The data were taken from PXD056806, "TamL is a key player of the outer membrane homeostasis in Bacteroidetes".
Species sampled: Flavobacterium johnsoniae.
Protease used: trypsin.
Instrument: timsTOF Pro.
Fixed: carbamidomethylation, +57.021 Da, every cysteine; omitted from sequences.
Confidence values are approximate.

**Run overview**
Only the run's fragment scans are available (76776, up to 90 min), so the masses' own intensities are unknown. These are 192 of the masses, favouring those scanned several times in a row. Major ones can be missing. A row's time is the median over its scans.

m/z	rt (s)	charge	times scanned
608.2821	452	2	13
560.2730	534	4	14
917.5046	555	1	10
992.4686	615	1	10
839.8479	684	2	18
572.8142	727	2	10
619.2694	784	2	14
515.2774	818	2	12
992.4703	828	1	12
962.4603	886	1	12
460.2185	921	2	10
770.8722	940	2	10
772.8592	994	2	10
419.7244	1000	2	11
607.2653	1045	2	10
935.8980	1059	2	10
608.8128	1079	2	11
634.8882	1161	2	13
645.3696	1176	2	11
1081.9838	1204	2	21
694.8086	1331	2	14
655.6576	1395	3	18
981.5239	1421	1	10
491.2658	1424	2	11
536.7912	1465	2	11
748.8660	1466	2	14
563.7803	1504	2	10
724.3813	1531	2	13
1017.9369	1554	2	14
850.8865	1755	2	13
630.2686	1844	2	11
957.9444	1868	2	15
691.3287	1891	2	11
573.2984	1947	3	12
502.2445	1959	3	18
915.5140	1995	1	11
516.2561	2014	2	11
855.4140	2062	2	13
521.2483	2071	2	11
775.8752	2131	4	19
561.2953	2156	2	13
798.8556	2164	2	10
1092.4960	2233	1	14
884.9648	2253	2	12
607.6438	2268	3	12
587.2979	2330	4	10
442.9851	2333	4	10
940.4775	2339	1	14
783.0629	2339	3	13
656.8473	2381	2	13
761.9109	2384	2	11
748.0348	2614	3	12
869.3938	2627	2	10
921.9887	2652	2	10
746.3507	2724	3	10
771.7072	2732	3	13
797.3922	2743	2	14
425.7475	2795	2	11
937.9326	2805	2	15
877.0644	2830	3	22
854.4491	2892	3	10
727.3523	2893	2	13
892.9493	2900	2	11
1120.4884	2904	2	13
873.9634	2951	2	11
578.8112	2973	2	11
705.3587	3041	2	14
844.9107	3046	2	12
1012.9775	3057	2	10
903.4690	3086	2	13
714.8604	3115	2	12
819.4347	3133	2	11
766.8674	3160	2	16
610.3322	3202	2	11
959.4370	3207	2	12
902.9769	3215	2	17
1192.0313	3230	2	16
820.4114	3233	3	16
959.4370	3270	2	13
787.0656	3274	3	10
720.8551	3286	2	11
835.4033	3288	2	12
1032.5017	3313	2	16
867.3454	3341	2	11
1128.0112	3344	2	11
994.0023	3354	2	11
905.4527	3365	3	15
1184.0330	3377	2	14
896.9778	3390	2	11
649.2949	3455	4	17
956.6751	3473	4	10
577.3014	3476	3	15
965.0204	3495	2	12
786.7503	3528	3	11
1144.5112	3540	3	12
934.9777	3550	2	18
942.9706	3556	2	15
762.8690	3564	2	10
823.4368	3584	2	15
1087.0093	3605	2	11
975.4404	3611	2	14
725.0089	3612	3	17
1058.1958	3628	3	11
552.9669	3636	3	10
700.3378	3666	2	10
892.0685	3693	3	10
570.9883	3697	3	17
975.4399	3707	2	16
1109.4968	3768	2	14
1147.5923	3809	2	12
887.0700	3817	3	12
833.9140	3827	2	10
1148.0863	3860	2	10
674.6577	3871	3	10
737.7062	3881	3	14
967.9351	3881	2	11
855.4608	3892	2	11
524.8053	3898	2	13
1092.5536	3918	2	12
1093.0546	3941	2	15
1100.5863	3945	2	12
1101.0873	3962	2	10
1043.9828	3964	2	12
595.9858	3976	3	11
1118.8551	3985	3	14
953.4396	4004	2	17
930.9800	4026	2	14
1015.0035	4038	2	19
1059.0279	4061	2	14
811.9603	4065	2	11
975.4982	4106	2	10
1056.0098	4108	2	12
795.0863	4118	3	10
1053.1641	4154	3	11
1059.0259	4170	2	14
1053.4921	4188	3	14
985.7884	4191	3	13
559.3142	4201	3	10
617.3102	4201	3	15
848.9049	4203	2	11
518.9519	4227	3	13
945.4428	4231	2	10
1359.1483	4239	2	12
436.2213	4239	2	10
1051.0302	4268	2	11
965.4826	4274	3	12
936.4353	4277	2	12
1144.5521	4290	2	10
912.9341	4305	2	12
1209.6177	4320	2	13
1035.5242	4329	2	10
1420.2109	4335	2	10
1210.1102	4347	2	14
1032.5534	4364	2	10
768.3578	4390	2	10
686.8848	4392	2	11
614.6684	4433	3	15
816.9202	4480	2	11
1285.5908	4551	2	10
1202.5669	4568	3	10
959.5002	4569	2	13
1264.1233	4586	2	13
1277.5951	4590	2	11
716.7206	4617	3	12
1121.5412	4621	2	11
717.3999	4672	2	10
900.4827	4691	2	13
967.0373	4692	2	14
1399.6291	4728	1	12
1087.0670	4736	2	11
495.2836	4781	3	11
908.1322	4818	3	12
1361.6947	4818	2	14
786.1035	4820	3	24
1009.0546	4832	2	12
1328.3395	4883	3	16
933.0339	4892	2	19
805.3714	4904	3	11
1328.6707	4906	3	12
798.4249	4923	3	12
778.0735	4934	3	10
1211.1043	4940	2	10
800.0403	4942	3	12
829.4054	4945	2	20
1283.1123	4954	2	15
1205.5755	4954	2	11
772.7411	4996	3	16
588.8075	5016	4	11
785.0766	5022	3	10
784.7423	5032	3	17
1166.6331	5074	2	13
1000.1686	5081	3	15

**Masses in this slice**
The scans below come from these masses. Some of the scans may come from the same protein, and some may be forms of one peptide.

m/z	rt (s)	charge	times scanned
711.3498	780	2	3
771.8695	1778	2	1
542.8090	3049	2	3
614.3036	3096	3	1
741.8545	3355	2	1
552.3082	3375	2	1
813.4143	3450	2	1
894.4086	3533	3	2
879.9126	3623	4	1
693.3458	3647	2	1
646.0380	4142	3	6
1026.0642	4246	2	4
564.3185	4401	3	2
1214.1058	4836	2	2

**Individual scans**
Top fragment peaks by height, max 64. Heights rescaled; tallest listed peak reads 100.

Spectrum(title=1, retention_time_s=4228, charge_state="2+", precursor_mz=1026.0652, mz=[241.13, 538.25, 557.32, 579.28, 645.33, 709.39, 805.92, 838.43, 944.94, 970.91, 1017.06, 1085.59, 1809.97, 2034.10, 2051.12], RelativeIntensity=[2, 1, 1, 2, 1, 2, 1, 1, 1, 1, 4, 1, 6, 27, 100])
Peptide: QLPADAIEKVEVITNPSAR - 90%
Source protein: TonB-dependent receptor (Fjoh_4785, A5FAJ0)
Labelled peaks:
2051.12 prec
1809.97 y17
1017.06 prec-H2O^2+
709.39 b7
579.28 b6-NH3
1085.59 y10
645.33 y6
838.43 b8

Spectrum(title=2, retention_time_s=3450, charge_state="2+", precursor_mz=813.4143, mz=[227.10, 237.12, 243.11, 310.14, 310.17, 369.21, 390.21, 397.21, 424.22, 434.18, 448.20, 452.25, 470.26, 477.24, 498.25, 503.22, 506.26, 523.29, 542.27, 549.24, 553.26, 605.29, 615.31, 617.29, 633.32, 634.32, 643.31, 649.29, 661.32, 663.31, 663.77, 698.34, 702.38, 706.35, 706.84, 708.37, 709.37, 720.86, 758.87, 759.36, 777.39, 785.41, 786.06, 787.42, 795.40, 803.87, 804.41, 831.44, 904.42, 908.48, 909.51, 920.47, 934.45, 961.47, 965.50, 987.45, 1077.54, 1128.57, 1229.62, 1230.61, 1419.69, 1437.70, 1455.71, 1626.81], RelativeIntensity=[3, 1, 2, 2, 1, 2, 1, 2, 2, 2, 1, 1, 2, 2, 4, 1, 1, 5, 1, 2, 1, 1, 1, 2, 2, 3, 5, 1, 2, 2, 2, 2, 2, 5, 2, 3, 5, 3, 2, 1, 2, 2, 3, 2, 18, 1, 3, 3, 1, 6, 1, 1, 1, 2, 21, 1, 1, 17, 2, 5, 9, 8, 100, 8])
Peptide: GLPETYGLSANVNYK - 99%
Source protein: TonB-dependent receptor (Fjoh_4785, A5FAJ0)
Labelled peaks:
1455.71 y13
965.50 y9
795.40 y7
1128.57 y10
1437.70 y13-H2O
908.48 y8
643.31 b6-H2O
523.29 y4
498.25 b5
227.10 int(PE)
831.44 b8
804.41 prec-H2O^2+
708.37 y6
470.26 a5
661.32 b6
424.22 y3
1229.62 y11
397.21 b4
369.21 a4
633.32 a6
777.39 y7-H2O
615.31 y11^2+
310.17 y2
506.26 y4-NH3

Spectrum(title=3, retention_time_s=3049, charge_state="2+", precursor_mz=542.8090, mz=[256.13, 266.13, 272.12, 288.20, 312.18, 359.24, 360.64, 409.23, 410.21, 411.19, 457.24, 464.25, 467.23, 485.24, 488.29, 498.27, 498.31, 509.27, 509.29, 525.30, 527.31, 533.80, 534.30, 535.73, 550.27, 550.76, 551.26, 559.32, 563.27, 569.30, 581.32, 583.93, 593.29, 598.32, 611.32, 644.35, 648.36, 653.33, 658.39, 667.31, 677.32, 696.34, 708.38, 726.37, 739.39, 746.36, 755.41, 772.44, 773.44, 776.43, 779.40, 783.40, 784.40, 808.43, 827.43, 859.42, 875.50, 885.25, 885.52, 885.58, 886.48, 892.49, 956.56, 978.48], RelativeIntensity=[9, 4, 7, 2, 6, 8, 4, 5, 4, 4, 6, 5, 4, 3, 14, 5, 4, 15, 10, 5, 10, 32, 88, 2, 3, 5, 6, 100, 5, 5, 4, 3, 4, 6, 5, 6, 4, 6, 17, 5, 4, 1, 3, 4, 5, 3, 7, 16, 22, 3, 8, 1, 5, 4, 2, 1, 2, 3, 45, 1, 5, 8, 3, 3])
Peptide: QAINVAEALR - 99%
Source protein: TonB-dependent receptor (Fjoh_4785, A5FAJ0)
Labelled peaks:
559.32 y5
534.30 prec-NH3^2+
885.52 y8
533.80 prec-H2O^2+
658.39 y6
772.44 y7
509.27 b5-NH3
488.29 y4
359.24 y3
779.40 b8-H2O
892.49 b9-H2O
755.41 y7-NH3
409.23 b4-H2O
726.37 b7
410.21 b4-NH3
956.56 y9
708.38 b7-H2O
288.20 y2

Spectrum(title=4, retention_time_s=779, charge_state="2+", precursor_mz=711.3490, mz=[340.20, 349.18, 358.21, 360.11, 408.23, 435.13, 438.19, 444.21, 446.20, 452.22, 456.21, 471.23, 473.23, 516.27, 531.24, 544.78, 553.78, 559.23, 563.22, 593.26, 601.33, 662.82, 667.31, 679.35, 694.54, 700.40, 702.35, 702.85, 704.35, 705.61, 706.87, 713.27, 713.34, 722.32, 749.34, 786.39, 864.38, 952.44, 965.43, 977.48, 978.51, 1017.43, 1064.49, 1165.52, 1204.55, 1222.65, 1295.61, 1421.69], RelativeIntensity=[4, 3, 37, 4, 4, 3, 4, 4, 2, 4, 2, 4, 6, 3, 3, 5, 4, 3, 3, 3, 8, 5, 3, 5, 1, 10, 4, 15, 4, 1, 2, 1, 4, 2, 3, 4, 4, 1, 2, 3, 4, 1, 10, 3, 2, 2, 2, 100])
Peptide: VTDENYVKDPNK - 99%
Source protein: TonB-dependent receptor (Fjoh_4785, A5FAJ0)
Labelled peaks:
1421.69 prec
358.21 y3
702.85 prec-NH3^2+
700.40 y6
1064.49 b9
601.33 y5
473.23 y4
544.78 y9-H2O^2+
553.78 y9^2+
340.20 y3-H2O
702.35 prec-H2O^2+
559.23 b5
531.24 a5
456.21 y4-NH3
1204.55 y10-NH3

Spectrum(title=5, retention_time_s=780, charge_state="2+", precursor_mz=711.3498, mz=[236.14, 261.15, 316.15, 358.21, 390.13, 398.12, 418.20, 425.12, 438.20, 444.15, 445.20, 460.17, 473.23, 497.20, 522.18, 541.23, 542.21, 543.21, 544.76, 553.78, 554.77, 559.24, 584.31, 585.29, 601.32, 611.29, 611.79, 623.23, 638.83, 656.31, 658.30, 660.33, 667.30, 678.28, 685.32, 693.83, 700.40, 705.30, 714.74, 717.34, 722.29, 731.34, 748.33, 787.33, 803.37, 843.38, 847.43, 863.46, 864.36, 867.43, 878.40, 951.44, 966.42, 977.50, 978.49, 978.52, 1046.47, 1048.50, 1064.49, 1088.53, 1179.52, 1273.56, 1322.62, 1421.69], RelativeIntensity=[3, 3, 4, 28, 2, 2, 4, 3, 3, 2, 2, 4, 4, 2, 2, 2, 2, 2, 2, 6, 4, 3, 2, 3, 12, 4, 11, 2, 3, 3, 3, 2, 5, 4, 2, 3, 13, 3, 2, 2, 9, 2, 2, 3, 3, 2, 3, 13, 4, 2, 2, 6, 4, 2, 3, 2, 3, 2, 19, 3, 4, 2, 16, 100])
The same precursor as scan 4 and at about the same time. The peaks in common include that scan's b9, y3, y4, y5, y6 and y9^2+.
Peptide: VTDENYVKDPNK - 99%
Source protein: TonB-dependent receptor (Fjoh_4785, A5FAJ0)
Labelled peaks:
1421.69 prec
358.21 y3
1064.49 b9
1322.62 y11
863.46 y7
700.40 y6
601.32 y5
722.29 b6
553.78 y9^2+
316.15 b3
460.17 int(TDEN)
611.29 y10^2+
473.23 y4
261.15 y2
803.37 b7-H2O
1088.53 y9-H2O
559.24 b5
1046.47 b9-H2O
445.20 b4
541.23 b5-H2O
544.76 y9-H2O^2+
584.31 y5-NH3
542.21 b5-NH3
977.50 y8
522.18 int(DENY)

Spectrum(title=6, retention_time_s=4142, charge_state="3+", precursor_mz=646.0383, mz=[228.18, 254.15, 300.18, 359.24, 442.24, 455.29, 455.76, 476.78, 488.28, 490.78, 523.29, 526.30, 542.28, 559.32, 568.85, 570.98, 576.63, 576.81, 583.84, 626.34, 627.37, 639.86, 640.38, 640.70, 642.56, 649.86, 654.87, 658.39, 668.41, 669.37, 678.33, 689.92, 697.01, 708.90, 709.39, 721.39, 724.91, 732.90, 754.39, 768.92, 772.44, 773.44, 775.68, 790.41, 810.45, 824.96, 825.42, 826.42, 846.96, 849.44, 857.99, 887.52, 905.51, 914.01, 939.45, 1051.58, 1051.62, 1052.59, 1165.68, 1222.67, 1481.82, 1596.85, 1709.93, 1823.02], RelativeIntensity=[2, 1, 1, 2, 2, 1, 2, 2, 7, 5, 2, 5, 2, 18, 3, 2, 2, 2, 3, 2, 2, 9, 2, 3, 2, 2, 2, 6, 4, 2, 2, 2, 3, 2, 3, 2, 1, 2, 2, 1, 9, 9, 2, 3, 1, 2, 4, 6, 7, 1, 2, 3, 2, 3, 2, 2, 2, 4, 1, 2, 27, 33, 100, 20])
Against scan 3, the neutral mass is about 851.49 Da heavier. Recurring here: that scan's y3, y4, y5, y6 and y7.
Peptide: ILIDGRPSQAINVAEALR - 99%
Source protein: TonB-dependent receptor (Fjoh_4785, A5FAJ0)
Labelled peaks:
1709.93 y16
1596.85 y15
1481.82 y14
1823.02 y17
559.32 y5
772.44 y7
639.86 b12^2+
846.96 y16-NH3^2+
488.28 y4
658.39 y6
526.30 b10^2+
490.78 b9^2+
668.41 b6
790.41 y15-NH3^2+
359.24 y3
732.90 y14-NH3^2+
1051.58 b10
640.38 y6-H2O
442.24 int(IDGR)
626.34 y12-NH3^2+
824.96 b16^2+
455.29 b4
724.91 b14^2+

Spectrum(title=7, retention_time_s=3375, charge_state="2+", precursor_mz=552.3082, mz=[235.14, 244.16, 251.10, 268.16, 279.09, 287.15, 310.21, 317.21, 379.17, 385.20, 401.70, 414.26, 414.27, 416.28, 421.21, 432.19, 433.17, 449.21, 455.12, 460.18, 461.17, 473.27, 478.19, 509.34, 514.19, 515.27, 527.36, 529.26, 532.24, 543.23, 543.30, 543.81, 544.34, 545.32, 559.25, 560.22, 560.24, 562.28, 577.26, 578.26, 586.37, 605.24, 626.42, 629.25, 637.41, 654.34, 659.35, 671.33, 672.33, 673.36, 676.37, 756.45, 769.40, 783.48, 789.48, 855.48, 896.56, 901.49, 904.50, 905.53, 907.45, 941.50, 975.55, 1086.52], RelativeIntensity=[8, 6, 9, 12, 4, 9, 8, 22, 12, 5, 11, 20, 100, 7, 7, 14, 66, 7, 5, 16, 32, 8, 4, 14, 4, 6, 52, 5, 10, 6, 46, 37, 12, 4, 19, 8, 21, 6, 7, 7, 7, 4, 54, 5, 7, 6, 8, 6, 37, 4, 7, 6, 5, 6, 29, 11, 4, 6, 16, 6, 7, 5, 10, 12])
Peptide: QADYVLPLGK - 99%
Source protein: TonB-dependent receptor (Fjoh_4785, A5FAJ0)
Labelled peaks:
414.27 y4
626.42 y6
527.36 y5
543.30 prec-H2O^2+
672.33 b6-H2O
461.17 b4-NH3
789.48 y7
317.21 y3
559.25 b5-H2O
460.18 b4-H2O
904.50 y8
268.16 int(PLG)
975.55 y9
310.21 int(VLP)
473.27 int(YVLP)
577.26 b5
478.19 b4

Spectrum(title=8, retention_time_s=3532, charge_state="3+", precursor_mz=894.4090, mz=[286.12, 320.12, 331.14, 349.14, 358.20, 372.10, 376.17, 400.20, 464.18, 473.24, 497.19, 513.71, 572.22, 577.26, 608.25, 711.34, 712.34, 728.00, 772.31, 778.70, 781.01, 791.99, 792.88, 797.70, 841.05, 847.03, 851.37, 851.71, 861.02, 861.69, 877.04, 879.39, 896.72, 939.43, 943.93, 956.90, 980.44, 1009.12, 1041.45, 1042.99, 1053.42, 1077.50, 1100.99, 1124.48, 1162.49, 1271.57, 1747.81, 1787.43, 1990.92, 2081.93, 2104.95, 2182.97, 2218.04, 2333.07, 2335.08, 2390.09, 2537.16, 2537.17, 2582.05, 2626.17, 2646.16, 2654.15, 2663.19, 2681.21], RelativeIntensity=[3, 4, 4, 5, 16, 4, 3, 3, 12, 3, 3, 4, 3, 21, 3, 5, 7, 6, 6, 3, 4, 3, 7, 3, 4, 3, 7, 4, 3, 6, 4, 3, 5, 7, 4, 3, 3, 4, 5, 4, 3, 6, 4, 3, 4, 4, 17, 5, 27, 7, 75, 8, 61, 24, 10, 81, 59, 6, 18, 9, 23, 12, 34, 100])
Peptide: GSFGDLNNEYYVTDENYVKDPNK - 99%
Source protein: TonB-dependent receptor (Fjoh_4785, A5FAJ0)
Labelled peaks:
2681.21 prec
2390.09 y20
2104.95 y17
2218.04 y18
2537.16 y21
1990.92 y16
2333.07 y19
577.26 b6
1747.81 y14
358.20 y3
464.18 b5
792.88 y13^2+
349.14 b4
711.34 y12^2+
331.14 b4-H2O
1100.99 y18-NH3^2+
1162.49 b20^2+
473.24 y4

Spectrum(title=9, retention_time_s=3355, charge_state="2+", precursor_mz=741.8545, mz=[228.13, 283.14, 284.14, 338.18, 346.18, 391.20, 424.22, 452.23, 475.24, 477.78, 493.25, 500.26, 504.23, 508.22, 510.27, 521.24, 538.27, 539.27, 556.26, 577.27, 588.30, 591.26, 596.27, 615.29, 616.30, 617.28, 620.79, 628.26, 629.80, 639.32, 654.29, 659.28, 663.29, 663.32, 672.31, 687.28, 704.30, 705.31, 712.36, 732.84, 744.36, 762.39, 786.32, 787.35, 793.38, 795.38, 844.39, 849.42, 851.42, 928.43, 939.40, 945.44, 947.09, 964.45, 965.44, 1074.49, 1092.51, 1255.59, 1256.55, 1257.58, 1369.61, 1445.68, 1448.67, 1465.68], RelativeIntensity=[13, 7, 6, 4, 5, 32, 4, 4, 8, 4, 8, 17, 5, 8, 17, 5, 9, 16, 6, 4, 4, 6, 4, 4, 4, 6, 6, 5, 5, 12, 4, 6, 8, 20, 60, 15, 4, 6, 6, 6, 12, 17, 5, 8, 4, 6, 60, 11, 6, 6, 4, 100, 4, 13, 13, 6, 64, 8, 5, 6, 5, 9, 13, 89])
Peptide: LNYFTTAGYNYR - 99%
Source protein: TonB-dependent receptor (Fjoh_4785, A5FAJ0)
Labelled peaks:
945.44 y8
1092.51 y9
844.39 y7
672.31 y5
391.20 b3
510.27 a4
228.13 b2
639.32 b5
538.27 b4
1255.59 y10
732.84 prec-H2O^2+
928.43 y8-NH3
1074.49 y9-H2O
521.24 b4-NH3
1369.61 y11
452.23 y3
615.29 y4
793.38 b7-H2O
338.18 y2
Likely co-fragmented peptide: QPFFNSVYPNNR [z=2] - y4 500.26, y5 663.32, y6 762.39, y7 849.42

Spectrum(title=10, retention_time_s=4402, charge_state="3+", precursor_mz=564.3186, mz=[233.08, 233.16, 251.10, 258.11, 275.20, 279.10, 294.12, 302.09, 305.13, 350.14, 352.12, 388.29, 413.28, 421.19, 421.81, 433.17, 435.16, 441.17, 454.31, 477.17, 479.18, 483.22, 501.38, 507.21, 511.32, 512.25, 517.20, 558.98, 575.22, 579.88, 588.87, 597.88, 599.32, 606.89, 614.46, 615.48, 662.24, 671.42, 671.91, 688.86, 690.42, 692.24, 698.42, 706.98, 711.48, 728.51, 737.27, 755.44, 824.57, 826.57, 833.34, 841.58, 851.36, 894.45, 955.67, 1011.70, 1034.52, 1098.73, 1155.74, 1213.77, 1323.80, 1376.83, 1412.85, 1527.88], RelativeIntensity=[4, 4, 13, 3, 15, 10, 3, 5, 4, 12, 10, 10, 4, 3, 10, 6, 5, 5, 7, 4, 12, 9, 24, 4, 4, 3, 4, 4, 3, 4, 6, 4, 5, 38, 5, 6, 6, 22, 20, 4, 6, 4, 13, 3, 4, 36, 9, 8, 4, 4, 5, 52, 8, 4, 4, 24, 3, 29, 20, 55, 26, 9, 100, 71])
Peptide: YDAEGGSGIINIILKK - 99%
Source protein: TonB-dependent receptor (Fjoh_4785, A5FAJ0)
Labelled peaks:
1412.85 y14
1527.88 y15
841.58 y7
606.89 y12^2+
728.51 y6
1098.73 y10
1323.80 y13-H2O
501.38 y4
1011.70 y9
671.42 y13^2+
1155.74 y11
275.20 y2
251.10 a2
698.42 y14-NH3^2+
479.18 b4
350.14 b3
279.10 b2
388.29 y3
737.27 b8
755.44 y15-H2O^2+
454.31 int(IINI)
662.24 b7-H2O
614.46 y5
597.88 y12-H2O^2+
824.57 y7-NH3
711.48 y6-NH3
258.11 int(AEG)
575.22 b6-H2O

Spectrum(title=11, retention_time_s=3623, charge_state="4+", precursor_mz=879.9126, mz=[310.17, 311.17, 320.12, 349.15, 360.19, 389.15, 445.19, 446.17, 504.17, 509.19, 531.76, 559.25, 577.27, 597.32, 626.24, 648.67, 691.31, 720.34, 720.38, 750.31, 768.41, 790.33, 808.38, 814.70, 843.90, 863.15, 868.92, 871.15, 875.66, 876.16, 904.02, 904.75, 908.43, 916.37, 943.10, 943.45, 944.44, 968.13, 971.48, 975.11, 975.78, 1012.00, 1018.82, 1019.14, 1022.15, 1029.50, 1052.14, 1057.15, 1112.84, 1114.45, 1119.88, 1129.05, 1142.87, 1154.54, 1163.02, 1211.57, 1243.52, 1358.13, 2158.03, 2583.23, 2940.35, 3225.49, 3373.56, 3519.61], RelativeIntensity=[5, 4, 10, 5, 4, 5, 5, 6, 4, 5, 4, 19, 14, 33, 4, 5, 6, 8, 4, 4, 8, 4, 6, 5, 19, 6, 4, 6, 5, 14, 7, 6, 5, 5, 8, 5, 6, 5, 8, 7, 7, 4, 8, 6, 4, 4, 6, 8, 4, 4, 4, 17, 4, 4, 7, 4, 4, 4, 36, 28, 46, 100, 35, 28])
Relative to scan 8, the neutral mass is about 835.42 Da heavier. Shared peaks include scan 8's b4 and b6. Shifted by that mass, divided by the ion's charge: that scan's y12^2+ to 1129.05 (y19^2+ here), y14 to 2583.23 (y21 here), y17 to 2940.35 (y24 here), y20 to 3225.49 (y27 here).
Peptide: GSFGDLNNEYYVTDENYVKDPNKSNTLEYK - 90%
Source protein: TonB-dependent receptor (Fjoh_4785, A5FAJ0)
Labelled peaks:
3225.49 y27
2940.35 y24
2158.03 y18
597.32 y10^2+
2583.23 y21
843.90 y28^4+
559.25 b6-H2O
1129.05 y19^2+
577.27 b6
320.12 int(FGD)
768.41 y13^2+
971.48 y16^2+
446.17 b5-H2O
904.75 y22^3+
691.31 b7
310.17 y2
349.15 b4
445.19 int(VTDE)
875.66 prec-NH3^4+
916.37 b9-H2O

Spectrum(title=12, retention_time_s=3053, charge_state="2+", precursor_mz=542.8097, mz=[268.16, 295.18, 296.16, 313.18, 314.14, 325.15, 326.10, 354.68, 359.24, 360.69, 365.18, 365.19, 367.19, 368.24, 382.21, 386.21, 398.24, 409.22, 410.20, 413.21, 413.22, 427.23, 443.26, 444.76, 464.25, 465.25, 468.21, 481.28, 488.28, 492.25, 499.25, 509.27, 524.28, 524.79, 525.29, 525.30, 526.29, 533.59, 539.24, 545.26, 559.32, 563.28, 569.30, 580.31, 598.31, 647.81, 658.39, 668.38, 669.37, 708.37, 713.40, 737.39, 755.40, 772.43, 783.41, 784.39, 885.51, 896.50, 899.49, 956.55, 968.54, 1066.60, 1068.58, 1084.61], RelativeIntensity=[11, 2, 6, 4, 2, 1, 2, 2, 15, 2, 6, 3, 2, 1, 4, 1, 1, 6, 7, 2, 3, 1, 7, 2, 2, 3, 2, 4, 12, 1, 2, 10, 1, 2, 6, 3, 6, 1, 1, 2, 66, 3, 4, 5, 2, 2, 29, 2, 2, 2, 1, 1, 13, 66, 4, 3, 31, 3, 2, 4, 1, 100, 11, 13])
The same precursor as scan 3 and at about the same time. Recurring here: scan 3's y3, y4, y5, y6, y7, y8 and y9.
Peptide: QAINVAEALR - 99%
Source protein: TonB-dependent receptor (Fjoh_4785, A5FAJ0)
Labelled peaks:
772.43 y7
559.32 y5
885.51 y8
658.39 y6
359.24 y3
1084.61 prec
755.40 y7-NH3
488.28 y4
509.27 b5-NH3
443.26 y8^2+
410.20 b4-NH3
296.16 b3-NH3
580.31 b6-NH3
313.18 b3
956.55 y9
708.37 b7-H2O
295.18 b3-H2O
398.24 int(AINV)
427.23 b4

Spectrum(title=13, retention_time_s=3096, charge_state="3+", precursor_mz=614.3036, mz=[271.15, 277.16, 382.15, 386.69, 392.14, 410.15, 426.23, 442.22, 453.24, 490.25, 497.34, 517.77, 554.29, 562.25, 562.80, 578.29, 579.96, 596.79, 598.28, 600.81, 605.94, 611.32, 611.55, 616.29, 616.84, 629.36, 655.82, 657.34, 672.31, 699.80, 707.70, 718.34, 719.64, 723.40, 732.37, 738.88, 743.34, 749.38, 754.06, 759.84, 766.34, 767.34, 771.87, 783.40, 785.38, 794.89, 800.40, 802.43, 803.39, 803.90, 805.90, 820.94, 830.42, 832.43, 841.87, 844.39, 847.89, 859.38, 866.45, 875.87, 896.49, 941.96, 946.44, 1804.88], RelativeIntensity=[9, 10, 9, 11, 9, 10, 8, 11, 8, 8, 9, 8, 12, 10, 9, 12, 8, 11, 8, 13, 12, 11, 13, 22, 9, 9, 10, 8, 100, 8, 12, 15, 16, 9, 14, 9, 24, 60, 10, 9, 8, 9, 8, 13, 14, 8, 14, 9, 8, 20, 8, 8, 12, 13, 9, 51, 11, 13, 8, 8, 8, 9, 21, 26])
Against scan 9, this peptide measures about 358.19 Da heavier. Recurring here: scan 9's y5 and y7. Shifted by that mass: that scan's b3 to 749.38 (b6 here).
Peptide: TEKLNYFTTAGYNYR - 90%
Source protein: TonB-dependent receptor (Fjoh_4785, A5FAJ0)
Labelled peaks:
672.31 y5
749.38 b6
844.39 y7
743.34 y6
490.25 b8-H2O^2+
805.90 y13^2+

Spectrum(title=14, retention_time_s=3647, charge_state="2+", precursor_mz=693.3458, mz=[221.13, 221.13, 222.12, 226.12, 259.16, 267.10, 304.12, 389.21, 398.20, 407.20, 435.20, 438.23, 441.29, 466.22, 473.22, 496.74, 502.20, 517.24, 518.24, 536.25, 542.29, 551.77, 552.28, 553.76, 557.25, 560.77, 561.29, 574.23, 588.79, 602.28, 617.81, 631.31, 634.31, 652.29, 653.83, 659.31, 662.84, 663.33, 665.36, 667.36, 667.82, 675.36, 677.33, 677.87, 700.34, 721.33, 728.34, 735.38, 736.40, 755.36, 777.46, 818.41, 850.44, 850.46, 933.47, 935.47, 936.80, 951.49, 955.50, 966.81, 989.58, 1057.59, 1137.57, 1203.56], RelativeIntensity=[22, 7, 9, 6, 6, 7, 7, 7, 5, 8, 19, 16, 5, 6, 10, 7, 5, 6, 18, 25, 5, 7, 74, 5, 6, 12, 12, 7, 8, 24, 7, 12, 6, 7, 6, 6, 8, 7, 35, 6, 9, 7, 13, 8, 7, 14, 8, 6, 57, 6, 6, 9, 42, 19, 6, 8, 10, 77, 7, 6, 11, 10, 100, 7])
Peptide: TFWTNAINYQK - 99%
Source protein: TonB-dependent receptor (Fjoh_4785, A5FAJ0)
Labelled peaks:
1137.57 y9
951.49 y8
552.28 y4
736.40 y6
850.44 y7
665.36 y5
536.25 b4
221.13 a2
435.20 b3
518.24 b4-H2O
438.23 y3
721.33 b6
560.77 y9-NH3^2+
473.22 int(WTNA)
407.20 a3
933.47 y8-H2O
634.31 y10-NH3^2+

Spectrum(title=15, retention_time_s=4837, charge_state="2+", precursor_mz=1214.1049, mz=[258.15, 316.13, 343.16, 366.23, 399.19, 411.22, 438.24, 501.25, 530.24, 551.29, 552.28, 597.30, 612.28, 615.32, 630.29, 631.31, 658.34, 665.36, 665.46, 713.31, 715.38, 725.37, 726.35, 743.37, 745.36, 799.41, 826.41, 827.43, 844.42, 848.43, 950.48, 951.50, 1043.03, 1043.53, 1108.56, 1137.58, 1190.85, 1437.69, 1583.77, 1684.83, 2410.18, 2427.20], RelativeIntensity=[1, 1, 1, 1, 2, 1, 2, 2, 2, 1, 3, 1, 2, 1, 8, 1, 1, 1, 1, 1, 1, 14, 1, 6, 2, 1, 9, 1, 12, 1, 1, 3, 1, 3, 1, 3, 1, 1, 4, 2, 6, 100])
Against scan 14, the neutral mass is about 1041.52 Da heavier. Recurring here: scan 14's y3, y4, y5, y8 and y9.
Peptide: GGVEWTITPTTFWTNAINYQK - 90%
Source protein: TonB-dependent receptor (Fjoh_4785, A5FAJ0)
Labelled peaks:
2427.20 prec
725.37 b7-H2O
844.42 b8
826.41 b8-H2O
630.29 b6
743.37 b7
1583.77 y13
552.28 y4
1137.58 y9
951.50 y8
1684.83 y14
438.24 y3
612.28 b6-H2O
715.38 a7
258.15 y2-NH3
1043.03 y17^2+
665.36 y5
343.16 b4

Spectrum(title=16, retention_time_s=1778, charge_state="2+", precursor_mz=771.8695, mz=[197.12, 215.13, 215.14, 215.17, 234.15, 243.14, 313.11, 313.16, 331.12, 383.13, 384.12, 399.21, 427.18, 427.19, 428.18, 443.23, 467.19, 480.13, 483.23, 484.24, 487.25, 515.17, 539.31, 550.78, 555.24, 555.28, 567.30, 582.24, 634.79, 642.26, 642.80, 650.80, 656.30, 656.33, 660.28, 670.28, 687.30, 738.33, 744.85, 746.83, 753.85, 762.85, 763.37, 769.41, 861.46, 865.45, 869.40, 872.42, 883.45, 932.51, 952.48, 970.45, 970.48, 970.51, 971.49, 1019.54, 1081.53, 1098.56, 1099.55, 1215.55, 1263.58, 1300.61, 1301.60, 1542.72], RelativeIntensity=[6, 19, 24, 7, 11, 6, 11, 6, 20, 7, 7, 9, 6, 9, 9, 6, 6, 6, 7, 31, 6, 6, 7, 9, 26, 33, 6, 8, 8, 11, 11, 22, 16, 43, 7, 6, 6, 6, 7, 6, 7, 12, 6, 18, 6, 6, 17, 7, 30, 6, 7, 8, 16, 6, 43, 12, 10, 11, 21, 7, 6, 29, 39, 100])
Peptide: EISDQSNLTASYSK - 99%
Source protein: TonB-dependent receptor (Fjoh_4785, A5FAJ0)
Labelled peaks:
1542.72 prec
656.33 y6
555.28 y5
484.24 y4
883.45 y8
1300.61 y12
555.24 b5-H2O
215.14 a2
650.80 y12^2+
331.12 int(SDQ)
769.41 y7
869.40 b8-H2O
970.48 y9
762.85 prec-H2O^2+
1098.56 y10
642.26 b6-H2O
234.15 y2
1081.53 y10-NH3
970.45 b9-H2O
952.48 y9-H2O
660.28 b6
443.23 int(QSNL)
427.18 b4-H2O
763.37 prec-NH3^2+
243.14 b2
865.45 y8-H2O

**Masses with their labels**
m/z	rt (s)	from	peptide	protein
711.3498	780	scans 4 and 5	VTDENYVKDPNK	TonB-dependent receptor (A5FAJ0)
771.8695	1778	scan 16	EISDQSNLTASYSK	TonB-dependent receptor (A5FAJ0)
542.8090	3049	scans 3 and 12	QAINVAEALR	TonB-dependent receptor (A5FAJ0)
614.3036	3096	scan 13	TEKLNYFTTAGYNYR	TonB-dependent receptor (A5FAJ0)
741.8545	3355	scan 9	LNYFTTAGYNYR	TonB-dependent receptor (A5FAJ0)
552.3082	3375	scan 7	QADYVLPLGK	TonB-dependent receptor (A5FAJ0)
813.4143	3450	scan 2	GLPETYGLSANVNYK	TonB-dependent receptor (A5FAJ0)
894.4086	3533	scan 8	GSFGDLNNEYYVTDENYVKDPNK	TonB-dependent receptor (A5FAJ0)
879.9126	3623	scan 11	GSFGDLNNEYYVTDENYVKDPNKSNTLEYK	TonB-dependent receptor (A5FAJ0)
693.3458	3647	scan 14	TFWTNAINYQK	TonB-dependent receptor (A5FAJ0)
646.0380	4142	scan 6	ILIDGRPSQAINVAEALR	TonB-dependent receptor (A5FAJ0)
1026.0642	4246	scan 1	QLPADAIEKVEVITNPSAR	TonB-dependent receptor (A5FAJ0)
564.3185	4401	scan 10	YDAEGGSGIINIILKK	TonB-dependent receptor (A5FAJ0)
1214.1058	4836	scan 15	GGVEWTITPTTFWTNAINYQK	TonB-dependent receptor (A5FAJ0)

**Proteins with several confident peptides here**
- Scans 1, 2, 3, 4, 5, 6, 7, 8, 9, 10, 11, 12, 13, 14, 15 and 16: 14 peptides of TonB-dependent receptor (Fjoh_4785, A5FAJ0). These scans cover residues 181-233, 248-277, 317-337, 429-438, 448-477 and 534-547 of its 822 residues.